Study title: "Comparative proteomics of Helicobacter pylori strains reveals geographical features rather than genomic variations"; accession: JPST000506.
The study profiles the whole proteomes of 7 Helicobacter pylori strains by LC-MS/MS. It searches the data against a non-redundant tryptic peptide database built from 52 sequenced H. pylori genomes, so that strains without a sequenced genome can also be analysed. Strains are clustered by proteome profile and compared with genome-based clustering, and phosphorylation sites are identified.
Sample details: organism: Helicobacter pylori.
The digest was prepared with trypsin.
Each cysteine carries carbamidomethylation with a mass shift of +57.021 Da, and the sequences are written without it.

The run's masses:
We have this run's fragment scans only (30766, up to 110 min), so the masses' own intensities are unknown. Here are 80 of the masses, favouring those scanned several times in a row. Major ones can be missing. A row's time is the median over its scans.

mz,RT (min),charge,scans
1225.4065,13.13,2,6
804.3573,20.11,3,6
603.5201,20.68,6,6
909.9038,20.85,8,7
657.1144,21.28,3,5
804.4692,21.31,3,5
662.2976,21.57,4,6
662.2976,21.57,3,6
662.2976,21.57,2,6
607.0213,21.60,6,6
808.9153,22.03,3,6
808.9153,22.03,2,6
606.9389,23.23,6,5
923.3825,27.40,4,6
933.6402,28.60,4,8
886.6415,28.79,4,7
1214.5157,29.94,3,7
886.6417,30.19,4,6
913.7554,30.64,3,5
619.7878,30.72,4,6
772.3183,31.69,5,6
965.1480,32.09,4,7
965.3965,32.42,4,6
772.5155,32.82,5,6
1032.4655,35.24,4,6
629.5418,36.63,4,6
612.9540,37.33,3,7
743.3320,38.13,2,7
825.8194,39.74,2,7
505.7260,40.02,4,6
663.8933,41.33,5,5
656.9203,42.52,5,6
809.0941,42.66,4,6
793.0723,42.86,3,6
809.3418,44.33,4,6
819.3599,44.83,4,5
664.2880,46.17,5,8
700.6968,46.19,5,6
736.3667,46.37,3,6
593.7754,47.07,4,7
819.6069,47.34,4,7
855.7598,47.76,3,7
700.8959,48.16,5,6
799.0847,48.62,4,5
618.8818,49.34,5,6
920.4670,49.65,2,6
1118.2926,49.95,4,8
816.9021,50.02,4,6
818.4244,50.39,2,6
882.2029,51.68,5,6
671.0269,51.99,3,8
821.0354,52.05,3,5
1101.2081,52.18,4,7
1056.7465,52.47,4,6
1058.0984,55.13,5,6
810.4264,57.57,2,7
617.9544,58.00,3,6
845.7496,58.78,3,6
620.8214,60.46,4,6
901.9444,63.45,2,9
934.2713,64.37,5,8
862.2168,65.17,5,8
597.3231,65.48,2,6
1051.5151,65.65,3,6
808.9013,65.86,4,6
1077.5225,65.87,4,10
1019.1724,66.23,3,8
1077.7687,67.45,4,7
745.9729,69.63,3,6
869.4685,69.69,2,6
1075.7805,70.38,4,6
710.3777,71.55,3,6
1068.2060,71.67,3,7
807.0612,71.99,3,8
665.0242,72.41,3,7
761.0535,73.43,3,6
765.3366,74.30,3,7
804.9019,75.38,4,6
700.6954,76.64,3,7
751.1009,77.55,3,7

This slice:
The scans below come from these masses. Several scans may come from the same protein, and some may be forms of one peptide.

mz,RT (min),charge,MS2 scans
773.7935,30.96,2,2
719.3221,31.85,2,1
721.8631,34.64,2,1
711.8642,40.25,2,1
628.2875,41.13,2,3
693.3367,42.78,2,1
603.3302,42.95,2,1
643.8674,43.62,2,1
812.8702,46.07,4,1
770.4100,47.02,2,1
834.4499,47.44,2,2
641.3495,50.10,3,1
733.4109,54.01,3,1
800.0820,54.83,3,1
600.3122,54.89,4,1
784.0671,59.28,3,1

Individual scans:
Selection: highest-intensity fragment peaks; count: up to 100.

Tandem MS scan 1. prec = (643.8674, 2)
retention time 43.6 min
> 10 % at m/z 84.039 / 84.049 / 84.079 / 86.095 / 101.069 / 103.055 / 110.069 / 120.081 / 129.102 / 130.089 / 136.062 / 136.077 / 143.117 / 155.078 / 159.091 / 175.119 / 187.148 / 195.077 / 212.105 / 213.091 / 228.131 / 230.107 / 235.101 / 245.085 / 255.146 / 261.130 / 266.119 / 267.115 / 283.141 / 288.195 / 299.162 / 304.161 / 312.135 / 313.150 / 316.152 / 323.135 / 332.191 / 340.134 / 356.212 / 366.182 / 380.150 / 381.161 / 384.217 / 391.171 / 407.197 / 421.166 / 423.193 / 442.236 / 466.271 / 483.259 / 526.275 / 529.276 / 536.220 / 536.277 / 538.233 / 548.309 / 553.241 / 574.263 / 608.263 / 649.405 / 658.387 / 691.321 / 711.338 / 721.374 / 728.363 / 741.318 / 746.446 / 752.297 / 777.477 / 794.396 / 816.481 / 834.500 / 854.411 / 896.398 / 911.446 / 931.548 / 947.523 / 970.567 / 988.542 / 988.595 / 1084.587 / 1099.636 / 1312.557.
Labelled peaks:
immonium L/I: 86.095
immonium Q: 101.069
immonium F: 120.081
a(2): 143.117
y(1): 175.119
int(GPG): 212.105
int(QGP): 283.141
y(2): 288.195
b(3): 299.162
y(9)++: 466.271
y(5): 649.405
b(9)-H2O: 721.374
y(7): 777.477
y(8)-H2O: 816.481
y(8): 834.500
y(9): 931.548
y(10)-H2O: 970.567
y(10): 988.542
Putative peptide: GLQGPGGATLFLR
Confidence: 0.99
Alternatives: nothing close

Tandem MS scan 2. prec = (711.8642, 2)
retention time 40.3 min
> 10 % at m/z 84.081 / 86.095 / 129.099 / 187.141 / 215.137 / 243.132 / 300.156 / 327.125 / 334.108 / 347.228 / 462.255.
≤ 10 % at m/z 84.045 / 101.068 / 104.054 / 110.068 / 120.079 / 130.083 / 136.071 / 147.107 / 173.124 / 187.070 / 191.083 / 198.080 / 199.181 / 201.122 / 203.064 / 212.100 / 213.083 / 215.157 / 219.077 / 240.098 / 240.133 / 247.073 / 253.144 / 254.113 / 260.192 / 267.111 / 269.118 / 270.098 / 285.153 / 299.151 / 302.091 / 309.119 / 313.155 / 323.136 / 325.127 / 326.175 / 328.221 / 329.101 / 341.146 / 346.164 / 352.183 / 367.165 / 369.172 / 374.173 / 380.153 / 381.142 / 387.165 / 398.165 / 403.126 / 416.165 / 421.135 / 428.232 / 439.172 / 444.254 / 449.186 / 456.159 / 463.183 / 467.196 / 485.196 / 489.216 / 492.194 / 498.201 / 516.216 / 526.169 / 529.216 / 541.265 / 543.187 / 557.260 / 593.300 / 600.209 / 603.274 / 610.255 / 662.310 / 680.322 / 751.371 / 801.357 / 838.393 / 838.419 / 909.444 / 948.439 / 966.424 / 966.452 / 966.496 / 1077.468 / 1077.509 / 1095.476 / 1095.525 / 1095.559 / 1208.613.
Labelled peaks:
immonium E-H2O: 84.045
immonium K-NH3: 84.081
immonium L/I: 86.095
immonium M: 104.054
y(1)-H2O: 129.099
y(1)-NH3: 130.083
int(SL-CO): 173.124
int(EG): 187.070
a(2): 187.141
int(SM-CO): 191.083
int(SL): 201.122
int(DS): 203.064
b(2): 215.137
int(SM): 219.077
int(LE): 243.132
int(MD): 247.073
y(2): 260.192
int(LEG): 300.156
b(3): 328.221
int(SMD): 334.108
y(3): 347.228
int(SMDS): 421.135
y(4)-H2O: 444.254
y(4): 462.255
y(5): 593.300
y(6)-H2O: 662.310
y(6): 680.322
y(7): 751.371
y(8): 838.393
y(9): 909.444
y(10)-H2O: 948.439
y(10): 966.452
y(11)-H2O: 1077.468
y(11): 1095.476
y(12): 1208.613
Putative peptide: TLLEGASASMDSLK
Confidence: 0.99
Alternatives: nothing close

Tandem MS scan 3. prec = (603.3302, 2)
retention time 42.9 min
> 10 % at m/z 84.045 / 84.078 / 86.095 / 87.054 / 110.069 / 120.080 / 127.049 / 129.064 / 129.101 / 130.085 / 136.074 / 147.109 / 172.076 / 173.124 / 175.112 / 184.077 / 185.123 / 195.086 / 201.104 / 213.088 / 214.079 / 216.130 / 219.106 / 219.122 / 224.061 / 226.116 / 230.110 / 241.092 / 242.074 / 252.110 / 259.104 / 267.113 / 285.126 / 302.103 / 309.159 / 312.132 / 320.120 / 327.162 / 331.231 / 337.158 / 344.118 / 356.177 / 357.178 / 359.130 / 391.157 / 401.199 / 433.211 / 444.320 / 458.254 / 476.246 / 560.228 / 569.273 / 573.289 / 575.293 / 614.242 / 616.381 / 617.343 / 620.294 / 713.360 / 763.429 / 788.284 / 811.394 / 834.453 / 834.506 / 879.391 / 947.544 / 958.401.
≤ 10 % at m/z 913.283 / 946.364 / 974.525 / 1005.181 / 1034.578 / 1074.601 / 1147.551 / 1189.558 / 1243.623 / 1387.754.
Labelled peaks:
immonium K-NH3: 84.078
immonium L/I: 86.095
immonium N: 87.054
immonium F: 120.080
y(1)-H2O: 129.101
y(1)-NH3: 130.085
y(1): 147.109
b(2): 172.076
b(3)-H2O: 241.092
b(3)-NH3: 242.074
b(3): 259.104
int(FGD): 320.120
y(3): 331.231
int(GDIA): 357.178
int(AFGD): 391.157
int(FGDI): 433.211
y(4): 444.320
b(6)-NH3: 573.289
y(6): 616.381
y(7): 763.429
y(8): 834.453
y(9): 947.544
y(10): 1034.578
Putative peptide: GNSIAFGDIAIK
Confidence: 0.99
Alternatives: nothing close

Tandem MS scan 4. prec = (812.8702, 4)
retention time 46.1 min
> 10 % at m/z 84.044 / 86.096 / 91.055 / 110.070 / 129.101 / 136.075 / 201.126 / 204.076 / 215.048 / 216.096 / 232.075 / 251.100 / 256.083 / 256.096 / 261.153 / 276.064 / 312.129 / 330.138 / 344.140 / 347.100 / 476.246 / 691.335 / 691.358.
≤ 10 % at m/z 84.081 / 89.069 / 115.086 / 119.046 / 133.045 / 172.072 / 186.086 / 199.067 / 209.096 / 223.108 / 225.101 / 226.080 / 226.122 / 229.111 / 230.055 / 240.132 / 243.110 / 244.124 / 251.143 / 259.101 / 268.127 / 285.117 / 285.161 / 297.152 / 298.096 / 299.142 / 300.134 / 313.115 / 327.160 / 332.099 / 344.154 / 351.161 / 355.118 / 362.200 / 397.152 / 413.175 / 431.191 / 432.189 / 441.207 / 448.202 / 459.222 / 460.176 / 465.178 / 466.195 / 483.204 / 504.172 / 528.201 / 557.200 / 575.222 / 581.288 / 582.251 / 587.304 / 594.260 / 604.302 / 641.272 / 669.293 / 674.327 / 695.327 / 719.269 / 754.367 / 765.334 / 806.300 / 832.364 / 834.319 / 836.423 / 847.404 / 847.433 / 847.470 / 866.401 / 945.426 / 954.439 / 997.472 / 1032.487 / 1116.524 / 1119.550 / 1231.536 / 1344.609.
Labelled peaks:
immonium Q-NH3: 84.044
immonium K-NH3: 84.081
immonium L/I: 86.096
immonium H: 110.070
y(1)-H2O: 129.101
immonium C(cam): 133.045
immonium Y: 136.075
a(2): 204.076
b(2): 232.075
int(GQG): 243.110
y(2)-NH3: 244.124
int(SNG): 259.101
y(2): 261.153
int(SQN-H2O): 312.129
int(SQN): 330.138
int(NGC): 332.099
int(DLD): 344.140
int(QNT): 344.154
b(3): 347.100
int(GCH): 355.118
y(3): 362.200
int(SQNT): 431.191
a(4): 432.189
y(4)-NH3: 459.222
b(4): 460.176
y(4): 476.246
int(CDLD): 504.172
b(5)-H2O: 557.200
b(5): 575.222
y(5): 604.302
y(6)-NH3: 674.327
y(6): 691.335
y(8): 847.433
y(10): 1032.487
y(11): 1119.550
Putative peptide: ACDLDYSNGCHLLGNLYYSGQGVSQNTNK
Confidence: 0.90
Alternatives: nothing close

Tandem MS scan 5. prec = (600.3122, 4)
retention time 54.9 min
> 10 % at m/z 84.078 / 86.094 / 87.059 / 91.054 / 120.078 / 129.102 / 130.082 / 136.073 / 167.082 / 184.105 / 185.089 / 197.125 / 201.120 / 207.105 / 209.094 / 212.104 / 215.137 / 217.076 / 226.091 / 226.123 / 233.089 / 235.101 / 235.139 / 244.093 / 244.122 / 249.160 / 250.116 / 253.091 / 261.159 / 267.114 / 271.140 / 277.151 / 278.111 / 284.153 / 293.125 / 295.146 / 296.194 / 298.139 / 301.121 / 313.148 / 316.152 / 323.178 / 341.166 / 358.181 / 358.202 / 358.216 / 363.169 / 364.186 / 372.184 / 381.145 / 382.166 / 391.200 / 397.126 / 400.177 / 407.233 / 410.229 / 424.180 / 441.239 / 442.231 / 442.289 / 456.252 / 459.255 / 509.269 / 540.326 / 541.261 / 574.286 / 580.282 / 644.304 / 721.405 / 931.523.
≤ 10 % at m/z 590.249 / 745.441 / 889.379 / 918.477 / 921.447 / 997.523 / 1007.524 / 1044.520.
Labelled peaks:
immonium K-NH3: 84.078
immonium L/I: 86.094
y(1)-H2O: 129.102
y(1)-NH3: 130.082
y(2)-NH3: 244.122
y(2): 261.159
int(GVN): 271.140
int(SEV-H2O): 298.139
int(TPN): 313.148
int(SEV): 316.152
y(3): 358.202
int(YVT): 364.186
int(NYL): 391.200
int(NEGV): 400.177
y(4)-H2O: 441.239
y(4)-NH3: 442.231
y(4): 459.255
y(5)-H2O: 540.326
y(6): 721.405
y(8): 997.523
Putative peptide: GSSEVLTTLNEGVNYLYVTPNK
Confidence: 0.60
Alternatives: nothing close

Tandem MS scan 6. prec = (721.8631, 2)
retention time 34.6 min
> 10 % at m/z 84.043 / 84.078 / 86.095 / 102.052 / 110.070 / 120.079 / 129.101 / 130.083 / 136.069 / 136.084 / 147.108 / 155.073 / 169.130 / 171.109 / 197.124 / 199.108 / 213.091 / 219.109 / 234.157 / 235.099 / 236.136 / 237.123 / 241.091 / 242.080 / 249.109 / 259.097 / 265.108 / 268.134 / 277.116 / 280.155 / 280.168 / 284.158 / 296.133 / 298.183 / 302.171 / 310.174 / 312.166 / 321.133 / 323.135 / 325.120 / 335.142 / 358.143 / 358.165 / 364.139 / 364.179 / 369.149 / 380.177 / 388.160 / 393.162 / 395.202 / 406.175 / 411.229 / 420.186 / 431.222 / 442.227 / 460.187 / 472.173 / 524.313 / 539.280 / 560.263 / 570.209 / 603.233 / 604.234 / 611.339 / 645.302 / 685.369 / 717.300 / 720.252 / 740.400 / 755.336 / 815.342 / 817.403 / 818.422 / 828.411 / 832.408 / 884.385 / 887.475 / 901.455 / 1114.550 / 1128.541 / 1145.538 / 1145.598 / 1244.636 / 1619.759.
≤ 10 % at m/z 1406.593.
Labelled peaks:
immonium E-H2O: 84.043
immonium L/I: 86.095
immonium F: 120.079
y(1)-H2O: 129.101
y(1)-NH3: 130.083
y(1): 147.108
a(2): 171.109
b(2): 199.108
b(3)-H2O: 280.168
b(3): 298.183
int(SIT): 302.171
y(2): 310.174
b(4)-NH3: 395.202
int(NGSF): 406.175
y(3): 411.229
int(ESIT): 431.222
y(4): 524.313
y(5): 611.339
y(6): 740.400
b(8)-NH3: 815.342
b(8): 832.408
y(7): 887.475
y(10)-NH3: 1128.541
y(10): 1145.538
y(11): 1244.636
Putative peptide: TPVNGSFESITYK
Confidence: 0.99
Alternatives: nothing close

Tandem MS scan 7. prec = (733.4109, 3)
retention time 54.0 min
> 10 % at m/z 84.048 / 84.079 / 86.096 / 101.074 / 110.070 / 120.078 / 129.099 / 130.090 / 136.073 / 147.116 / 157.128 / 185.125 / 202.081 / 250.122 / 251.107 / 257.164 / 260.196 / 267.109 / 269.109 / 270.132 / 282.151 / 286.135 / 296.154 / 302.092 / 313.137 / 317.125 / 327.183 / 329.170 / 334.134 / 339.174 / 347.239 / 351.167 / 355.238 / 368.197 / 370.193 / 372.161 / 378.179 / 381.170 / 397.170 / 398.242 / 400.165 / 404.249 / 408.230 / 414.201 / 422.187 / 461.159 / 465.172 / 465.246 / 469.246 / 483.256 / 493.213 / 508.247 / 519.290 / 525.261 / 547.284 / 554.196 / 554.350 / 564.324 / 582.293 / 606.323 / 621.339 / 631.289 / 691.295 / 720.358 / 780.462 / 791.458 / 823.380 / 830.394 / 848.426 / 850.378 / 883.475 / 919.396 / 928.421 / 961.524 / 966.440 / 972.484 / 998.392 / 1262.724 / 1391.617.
Labelled peaks:
immonium Q-NH3: 84.048
immonium K-NH3: 84.079
immonium L/I: 86.096
immonium Q: 101.074
y(1)-NH3: 130.090
y(1): 147.116
a(2): 157.128
b(2): 185.125
y(2): 260.196
y(3): 347.239
b(4): 355.238
y(4): 404.249
int(PGTGLG): 483.256
y(5): 519.290
y(6): 606.323
y(7): 720.358
b(9): 780.462
y(8)-H2O: 830.394
y(8): 848.426
y(9): 961.524
y(12): 1262.724
Putative peptide: AILGPGTGLGVSTLIQNSDGSLK
Confidence: 0.99
Alternatives: nothing close

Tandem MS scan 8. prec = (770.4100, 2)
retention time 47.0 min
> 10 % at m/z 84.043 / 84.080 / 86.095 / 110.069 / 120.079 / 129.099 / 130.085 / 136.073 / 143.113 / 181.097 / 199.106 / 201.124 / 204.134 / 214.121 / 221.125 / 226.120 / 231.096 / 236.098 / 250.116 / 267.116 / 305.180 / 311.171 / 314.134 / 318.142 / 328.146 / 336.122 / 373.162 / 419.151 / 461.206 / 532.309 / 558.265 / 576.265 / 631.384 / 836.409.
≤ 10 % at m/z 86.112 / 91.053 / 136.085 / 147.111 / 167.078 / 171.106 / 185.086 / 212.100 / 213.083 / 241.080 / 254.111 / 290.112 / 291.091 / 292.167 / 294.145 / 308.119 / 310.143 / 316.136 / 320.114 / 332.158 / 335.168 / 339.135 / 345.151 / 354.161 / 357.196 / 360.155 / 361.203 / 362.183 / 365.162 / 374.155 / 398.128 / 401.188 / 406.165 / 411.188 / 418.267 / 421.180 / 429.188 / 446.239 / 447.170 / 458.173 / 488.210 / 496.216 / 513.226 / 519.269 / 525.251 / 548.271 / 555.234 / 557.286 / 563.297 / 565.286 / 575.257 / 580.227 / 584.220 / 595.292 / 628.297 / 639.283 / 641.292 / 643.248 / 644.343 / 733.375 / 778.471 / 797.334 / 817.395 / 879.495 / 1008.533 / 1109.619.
Labelled peaks:
immonium E-H2O: 84.043
immonium K-NH3: 84.080
immonium L/I: 86.095
immonium F: 120.079
y(1)-H2O: 129.099
y(1)-NH3: 130.085
immonium Y: 136.073
a(2): 143.113
y(1): 147.111
y(2): 204.134
y(3): 305.180
int(PTE-H2O): 310.143
int(PTE): 328.146
y(4): 418.267
y(5): 532.309
int(PTETF): 576.265
y(11)-NH3++: 595.292
y(6): 631.384
y(13)-NH3++: 733.375
y(7): 778.471
y(8): 879.495
b(9): 1008.533
y(10): 1109.619
Putative peptide: GIYPTETFVNLTGK
Confidence: 0.99
Alternatives: nothing close

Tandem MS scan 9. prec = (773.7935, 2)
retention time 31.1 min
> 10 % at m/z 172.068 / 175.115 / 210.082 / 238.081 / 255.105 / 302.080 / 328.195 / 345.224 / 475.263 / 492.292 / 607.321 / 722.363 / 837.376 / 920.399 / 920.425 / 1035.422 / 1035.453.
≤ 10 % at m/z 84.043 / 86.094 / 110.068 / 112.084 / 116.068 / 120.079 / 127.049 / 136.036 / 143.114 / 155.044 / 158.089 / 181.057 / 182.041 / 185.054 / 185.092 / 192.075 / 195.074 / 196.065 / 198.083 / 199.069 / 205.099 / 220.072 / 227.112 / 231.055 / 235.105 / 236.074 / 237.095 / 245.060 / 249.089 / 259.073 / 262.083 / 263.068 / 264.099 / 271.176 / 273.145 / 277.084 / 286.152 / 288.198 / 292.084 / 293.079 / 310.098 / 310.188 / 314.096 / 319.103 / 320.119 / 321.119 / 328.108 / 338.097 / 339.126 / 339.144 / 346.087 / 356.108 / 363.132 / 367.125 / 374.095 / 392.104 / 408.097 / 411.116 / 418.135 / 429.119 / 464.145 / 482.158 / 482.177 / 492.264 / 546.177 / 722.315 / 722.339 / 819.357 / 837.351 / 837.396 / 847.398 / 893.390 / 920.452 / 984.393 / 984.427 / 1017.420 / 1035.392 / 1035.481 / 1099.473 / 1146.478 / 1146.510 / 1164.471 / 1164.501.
Labelled peaks:
immonium E-H2O: 84.043
immonium L/I: 86.094
immonium R-NH3: 112.084
immonium F: 120.079
b(2)-NH3: 155.044
y(1)-NH3: 158.089
b(2): 172.068
y(1): 175.115
int(FG): 205.099
int(DD): 231.055
int(M[Oxidation]E-CO): 249.089
b(3)-CH4SO: 255.105
int(M[Oxidation]E-H2O): 259.073
int(NM[Oxidation]): 262.083
int(DM[Oxidation]): 263.068
y(2)-NH3: 271.176
int(M[Oxidation]E): 277.084
y(2): 288.198
b(3)-NH3: 302.080
b(3): 319.103
int(DFG): 320.119
y(3)-NH3: 328.195
y(3): 345.224
int(DDD): 346.087
int(M[Oxidation]ED-H2O): 374.095
int(M[Oxidation]ED): 392.104
y(4)-NH3: 475.263
y(4): 492.292
y(5): 607.321
y(6): 722.339
y(7)-H2O: 819.357
y(7): 837.376
y(8)-CH4SO: 920.399
y(8): 984.393
y(9)-CH4SO: 1035.422
y(9): 1099.473
y(10)-CH4SO: 1164.471
Putative peptide: GNM[Oxidation]EDM[Oxidation]DDDFGLR
Confidence: 0.99
Alternatives: nothing close

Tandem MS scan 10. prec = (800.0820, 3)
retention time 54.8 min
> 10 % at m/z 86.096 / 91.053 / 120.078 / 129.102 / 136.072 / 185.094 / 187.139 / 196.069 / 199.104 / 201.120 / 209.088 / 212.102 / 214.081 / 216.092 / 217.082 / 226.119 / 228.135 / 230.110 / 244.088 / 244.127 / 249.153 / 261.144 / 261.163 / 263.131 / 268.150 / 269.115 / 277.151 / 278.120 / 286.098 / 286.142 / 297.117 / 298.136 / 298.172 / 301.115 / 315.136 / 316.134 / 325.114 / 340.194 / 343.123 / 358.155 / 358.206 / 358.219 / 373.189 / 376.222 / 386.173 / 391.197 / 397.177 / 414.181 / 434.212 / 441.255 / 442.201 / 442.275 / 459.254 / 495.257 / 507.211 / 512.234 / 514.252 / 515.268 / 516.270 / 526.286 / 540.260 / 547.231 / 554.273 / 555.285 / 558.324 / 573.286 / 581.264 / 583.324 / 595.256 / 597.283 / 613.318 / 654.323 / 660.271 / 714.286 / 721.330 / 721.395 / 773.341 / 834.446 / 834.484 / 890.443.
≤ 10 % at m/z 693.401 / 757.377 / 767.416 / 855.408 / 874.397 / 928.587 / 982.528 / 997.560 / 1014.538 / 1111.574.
Labelled peaks:
immonium L/I: 86.096
y(1)-H2O: 129.102
b(3)-H2O: 214.081
y(2)-NH3: 244.127
y(2): 261.163
int(EGV): 286.142
int(VTP): 298.172
int(NEG): 301.115
y(3)-H2O: 340.194
b(4)-H2O: 343.123
y(3): 358.206
int(LYV): 376.222
int(NYL): 391.197
y(4)-H2O: 441.255
b(5)-H2O: 442.201
y(4): 459.254
b(6)-H2O: 555.285
y(5): 558.324
b(6): 573.286
y(6): 721.395
b(8)-H2O: 757.377
y(7): 834.484
y(8): 997.560
y(9): 1111.574
Putative peptide: GSSEVLTTLNEGVNYLYVTPNK
Confidence: 0.90
Alternatives: nothing close

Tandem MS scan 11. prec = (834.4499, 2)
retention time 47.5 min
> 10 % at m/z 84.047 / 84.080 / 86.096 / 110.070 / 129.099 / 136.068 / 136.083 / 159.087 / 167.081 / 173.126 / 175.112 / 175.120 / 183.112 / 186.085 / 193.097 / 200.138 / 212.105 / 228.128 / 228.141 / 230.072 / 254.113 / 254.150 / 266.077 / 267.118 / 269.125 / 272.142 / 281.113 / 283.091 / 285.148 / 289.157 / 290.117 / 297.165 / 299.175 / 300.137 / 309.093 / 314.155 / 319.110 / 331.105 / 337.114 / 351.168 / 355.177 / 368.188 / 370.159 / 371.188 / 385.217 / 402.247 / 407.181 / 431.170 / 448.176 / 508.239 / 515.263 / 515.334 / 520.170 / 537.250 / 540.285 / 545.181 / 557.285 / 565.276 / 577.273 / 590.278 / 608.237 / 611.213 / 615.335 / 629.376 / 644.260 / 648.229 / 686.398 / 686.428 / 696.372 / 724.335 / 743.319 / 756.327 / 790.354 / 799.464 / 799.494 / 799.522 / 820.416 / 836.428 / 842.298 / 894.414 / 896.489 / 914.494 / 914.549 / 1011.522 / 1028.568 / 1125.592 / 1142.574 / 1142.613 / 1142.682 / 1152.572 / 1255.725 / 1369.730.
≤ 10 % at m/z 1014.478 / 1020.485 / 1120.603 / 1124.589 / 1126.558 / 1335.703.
Labelled peaks:
immonium L/I: 86.096
y(1): 175.120
a(2): 200.138
b(2): 228.128
y(2)-NH3: 272.142
y(2): 289.157
b(3): 299.175
int(NAN): 300.137
y(3)-NH3: 385.217
y(3): 402.247
y(4): 515.334
y(5): 629.376
y(6): 686.398
y(7): 799.464
y(8)-H2O: 896.489
y(8): 914.494
y(9)-NH3: 1011.522
y(9): 1028.568
y(10)-H2O: 1124.589
y(10)-NH3: 1125.592
y(10): 1142.574
y(11): 1255.725
y(12): 1369.730
Putative peptide: INANLNNDLGNLLNR
Confidence: 0.99
Alternatives: nothing close

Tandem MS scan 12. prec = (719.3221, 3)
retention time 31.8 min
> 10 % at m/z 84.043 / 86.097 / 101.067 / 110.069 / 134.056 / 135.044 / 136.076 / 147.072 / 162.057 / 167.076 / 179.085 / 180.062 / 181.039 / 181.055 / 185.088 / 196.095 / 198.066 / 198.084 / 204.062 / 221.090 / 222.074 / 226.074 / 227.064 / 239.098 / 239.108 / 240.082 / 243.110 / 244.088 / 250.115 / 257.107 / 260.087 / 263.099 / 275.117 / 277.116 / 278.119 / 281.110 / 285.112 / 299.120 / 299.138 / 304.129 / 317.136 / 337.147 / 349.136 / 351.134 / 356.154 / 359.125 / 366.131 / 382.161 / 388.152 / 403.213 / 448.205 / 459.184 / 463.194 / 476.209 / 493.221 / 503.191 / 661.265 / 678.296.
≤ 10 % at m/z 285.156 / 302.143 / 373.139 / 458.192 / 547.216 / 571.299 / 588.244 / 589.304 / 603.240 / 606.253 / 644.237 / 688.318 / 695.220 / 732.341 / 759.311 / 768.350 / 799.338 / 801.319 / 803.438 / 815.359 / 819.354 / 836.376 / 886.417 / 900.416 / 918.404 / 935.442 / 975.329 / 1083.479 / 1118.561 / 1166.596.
Labelled peaks: none
Putative peptide: no confident match

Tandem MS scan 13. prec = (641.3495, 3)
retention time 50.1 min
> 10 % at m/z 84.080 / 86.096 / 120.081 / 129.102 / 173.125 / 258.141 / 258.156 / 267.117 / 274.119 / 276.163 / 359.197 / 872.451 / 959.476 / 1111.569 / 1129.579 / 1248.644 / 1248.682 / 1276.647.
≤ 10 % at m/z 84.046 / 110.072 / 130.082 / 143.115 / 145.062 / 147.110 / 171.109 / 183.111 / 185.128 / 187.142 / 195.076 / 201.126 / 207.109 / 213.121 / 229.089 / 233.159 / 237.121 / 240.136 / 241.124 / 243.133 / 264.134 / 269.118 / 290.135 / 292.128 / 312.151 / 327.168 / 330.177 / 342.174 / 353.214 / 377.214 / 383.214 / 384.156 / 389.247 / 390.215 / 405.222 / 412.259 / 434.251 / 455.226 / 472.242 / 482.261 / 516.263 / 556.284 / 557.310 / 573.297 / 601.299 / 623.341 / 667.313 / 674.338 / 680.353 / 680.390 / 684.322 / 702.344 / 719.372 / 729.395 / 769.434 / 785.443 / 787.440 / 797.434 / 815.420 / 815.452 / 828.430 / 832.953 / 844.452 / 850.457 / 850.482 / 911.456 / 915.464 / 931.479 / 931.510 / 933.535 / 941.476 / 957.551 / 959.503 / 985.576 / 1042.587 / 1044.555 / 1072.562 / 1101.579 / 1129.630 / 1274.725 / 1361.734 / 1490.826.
Labelled peaks:
immonium E-H2O: 84.046
immonium K-NH3: 84.080
immonium L/I: 86.096
immonium F: 120.081
y(1)-H2O: 129.102
y(1)-NH3: 130.082
b(2): 145.062
y(1): 147.110
b(3)-H2O: 240.136
b(3): 258.141
int(GSF-H2O): 274.119
y(2): 276.163
int(GSF): 292.128
b(4)-H2O: 327.168
y(3): 389.247
y(9)++: 482.261
b(11)-H2O++: 556.284
b(6): 573.297
y(5): 623.341
y(6): 680.353
b(7): 729.395
b(16)-NH3++: 815.420
y(15)++: 832.953
y(8): 850.457
a(9): 931.479
b(9)-H2O: 941.476
b(9): 959.476
a(10): 1044.555
b(10): 1072.562
a(11): 1101.579
b(11)-H2O: 1111.569
b(11): 1129.579
Putative peptide: SGISLDRETLGLGSFIEK
Confidence: 0.99
Alternatives: nothing close

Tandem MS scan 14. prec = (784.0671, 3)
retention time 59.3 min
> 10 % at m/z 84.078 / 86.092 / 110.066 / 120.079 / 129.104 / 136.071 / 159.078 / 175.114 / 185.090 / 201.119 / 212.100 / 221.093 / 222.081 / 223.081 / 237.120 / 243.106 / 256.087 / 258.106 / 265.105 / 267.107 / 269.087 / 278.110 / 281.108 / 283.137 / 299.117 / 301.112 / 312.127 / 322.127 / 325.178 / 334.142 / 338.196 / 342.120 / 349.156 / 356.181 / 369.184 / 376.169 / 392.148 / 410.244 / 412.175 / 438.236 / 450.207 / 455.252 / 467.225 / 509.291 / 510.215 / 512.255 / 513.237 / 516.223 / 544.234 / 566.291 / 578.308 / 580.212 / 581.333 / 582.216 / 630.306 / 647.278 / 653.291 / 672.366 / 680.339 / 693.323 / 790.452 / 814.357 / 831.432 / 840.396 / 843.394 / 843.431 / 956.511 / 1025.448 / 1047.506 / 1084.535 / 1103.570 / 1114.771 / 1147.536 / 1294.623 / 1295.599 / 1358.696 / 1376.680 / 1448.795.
Labelled peaks:
immonium F: 120.079
a(2): 129.104
y(1): 175.114
int(GAN): 243.106
b(5)-NH3: 438.236
y(3)-NH3: 450.207
b(5): 455.252
y(3): 467.225
y(4): 566.291
y(5): 680.339
y(6): 843.394
y(7): 956.511
y(8): 1103.570
y(11): 1376.680
Putative peptide: VGANLVTYGVGTDFLYNVYER
Confidence: 0.90
Alternatives: nothing close

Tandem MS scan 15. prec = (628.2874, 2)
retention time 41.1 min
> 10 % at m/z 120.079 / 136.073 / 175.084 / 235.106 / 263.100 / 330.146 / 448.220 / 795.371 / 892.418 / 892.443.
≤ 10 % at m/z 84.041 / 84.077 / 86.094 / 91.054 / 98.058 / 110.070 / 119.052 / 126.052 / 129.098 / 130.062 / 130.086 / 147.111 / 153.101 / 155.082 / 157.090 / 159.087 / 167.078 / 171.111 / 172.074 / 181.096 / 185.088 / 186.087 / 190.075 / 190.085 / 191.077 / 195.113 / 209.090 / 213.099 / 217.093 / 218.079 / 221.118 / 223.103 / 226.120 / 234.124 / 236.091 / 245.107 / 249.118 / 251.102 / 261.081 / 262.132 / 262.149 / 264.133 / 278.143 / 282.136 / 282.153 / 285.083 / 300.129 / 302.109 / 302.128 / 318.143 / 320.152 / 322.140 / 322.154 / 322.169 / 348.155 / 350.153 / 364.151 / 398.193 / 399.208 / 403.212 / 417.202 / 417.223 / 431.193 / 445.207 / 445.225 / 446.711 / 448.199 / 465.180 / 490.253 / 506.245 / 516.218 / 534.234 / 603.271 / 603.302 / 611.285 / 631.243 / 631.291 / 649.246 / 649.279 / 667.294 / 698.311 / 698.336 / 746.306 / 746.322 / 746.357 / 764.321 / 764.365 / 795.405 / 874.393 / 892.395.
Labelled peaks:
immonium F: 120.079
y(1)-NH3: 130.086
immonium Y: 136.073
y(1): 147.111
int(PS-H2O): 167.078
int(PS): 185.088
int(PP): 195.113
int(SY-CO): 223.103
a(2): 235.106
y(2)-NH3: 245.107
int(FT): 249.118
int(SY): 251.102
y(2): 262.132
b(2): 263.100
int(WD): 302.109
int(YW-CO): 322.154
int(PSY-H2O): 330.146
int(PSY): 348.155
int(YW): 350.153
b(3): 364.151
y(6)++: 398.193
y(3)-NH3: 431.193
int(PPSY): 445.207
y(7)++: 446.711
y(3): 448.220
int(YWD): 465.180
int(PSYW): 534.234
y(4): 611.285
int(PPSYW): 631.291
y(5): 698.311
int(PPSYWD): 746.306
y(6): 795.371
y(7)-H2O: 874.393
y(7): 892.418
Putative peptide: DFTPPSYWDK
Confidence: 0.99
Alternatives: nothing close

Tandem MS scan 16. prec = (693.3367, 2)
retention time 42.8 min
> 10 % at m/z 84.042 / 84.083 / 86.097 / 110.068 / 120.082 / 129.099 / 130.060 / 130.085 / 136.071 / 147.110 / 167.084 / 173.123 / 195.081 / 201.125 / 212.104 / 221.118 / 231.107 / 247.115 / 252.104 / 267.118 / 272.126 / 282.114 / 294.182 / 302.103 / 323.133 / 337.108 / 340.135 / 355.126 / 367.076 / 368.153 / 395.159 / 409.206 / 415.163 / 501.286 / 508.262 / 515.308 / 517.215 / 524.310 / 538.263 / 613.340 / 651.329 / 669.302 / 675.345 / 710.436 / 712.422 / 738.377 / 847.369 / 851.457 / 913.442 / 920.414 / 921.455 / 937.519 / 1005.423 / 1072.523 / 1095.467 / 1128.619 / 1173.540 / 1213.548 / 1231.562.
Labelled peaks:
immonium E-H2O: 84.042
immonium K-NH3: 84.083
immonium L/I: 86.097
immonium F: 120.082
y(1)-H2O: 129.099
y(1)-NH3: 130.085
y(1): 147.110
y(2): 294.182
b(3)-NH3: 355.126
y(3): 409.206
b(4)-H2O: 517.215
y(4): 538.263
y(5): 651.329
y(6): 738.377
y(7): 851.457
Putative peptide: QENYISIEDFK
Confidence: 0.99
Alternatives: nothing close

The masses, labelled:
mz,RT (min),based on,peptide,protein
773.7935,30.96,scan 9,GNM[Oxidation]EDM[Oxidation]DDDFGLR,DUF1104 domain-containing protein (A0A7K1P0Q4)
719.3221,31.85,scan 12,unassigned,-
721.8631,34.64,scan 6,TPVNGSFESITYK,Polyisoprenoid-binding protein (A0A1V3AAV3)
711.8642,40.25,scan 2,TLLEGASASMDSLK,Polyisoprenoid-binding protein (A0A1V3AAV3)
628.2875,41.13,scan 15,DFTPPSYWDK,Outer membrane beta-barrel protein HofC (A0A438TN65)
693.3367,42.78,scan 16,QENYISIEDFK,a variant or close relative of metG
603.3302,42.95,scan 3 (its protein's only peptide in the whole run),GNSIAFGDIAIK,rplP (rests on one peptide)
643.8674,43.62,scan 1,GLQGPGGATLFLR,Outer membrane beta-barrel protein HofC (A0A438TN65)
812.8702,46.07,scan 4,ACDLDYSNGCHLLGNLYYSGQGVSQNTNK,Beta-lactamase (A0AB36S2R5)
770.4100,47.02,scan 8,GIYPTETFVNLTGK,Outer membrane beta-barrel protein HofC (A0A438TN65)
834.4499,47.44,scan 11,INANLNNDLGNLLNR,metG
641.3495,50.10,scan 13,SGISLDRETLGLGSFIEK,Outer membrane protein (A0AAC8N1D3)
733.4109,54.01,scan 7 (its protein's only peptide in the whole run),AILGPGTGLGVSTLIQNSDGSLK,glk (rests on one peptide)
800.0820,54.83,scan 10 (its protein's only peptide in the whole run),GSSEVLTTLNEGVNYLYVTPNK,CusA/CzcA family heavy metal efflux RND transporter (A0AAN1MWU2) (rests on one peptide)
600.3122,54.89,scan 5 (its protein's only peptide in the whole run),GSSEVLTTLNEGVNYLYVTPNK (uncertain),"CusA/CzcA family heavy metal efflux RND transporter (A0AAN1MWU2), if the peptide is right (rests on one peptide)"
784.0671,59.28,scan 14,VGANLVTYGVGTDFLYNVYER,Outer membrane protein (A0AAC8N1D3)

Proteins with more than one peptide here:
- Scans 1, 8 and 15: 3 peptides of Outer membrane beta-barrel protein HofC (EC574_07940, A0A438TN65). These scans cover residues 56-69, 104-113 and 339-351 of its 528 residues.
- Scans 2 and 6: 2 peptides of Polyisoprenoid-binding protein (DD751_01905, A0A1V3AAV3). These scans cover residues 38-50 and 60-73 of its 184 residues.
- Scans 11 and 16: 2 peptides of Methionine--tRNA ligase (metG, P56127) or of its close relatives.
- Scans 13 and 14: 2 peptides of Outer membrane protein (C2842_01315, A0AAC8N1D3). These scans cover residues 242-259 and 362-382 of its 487 residues.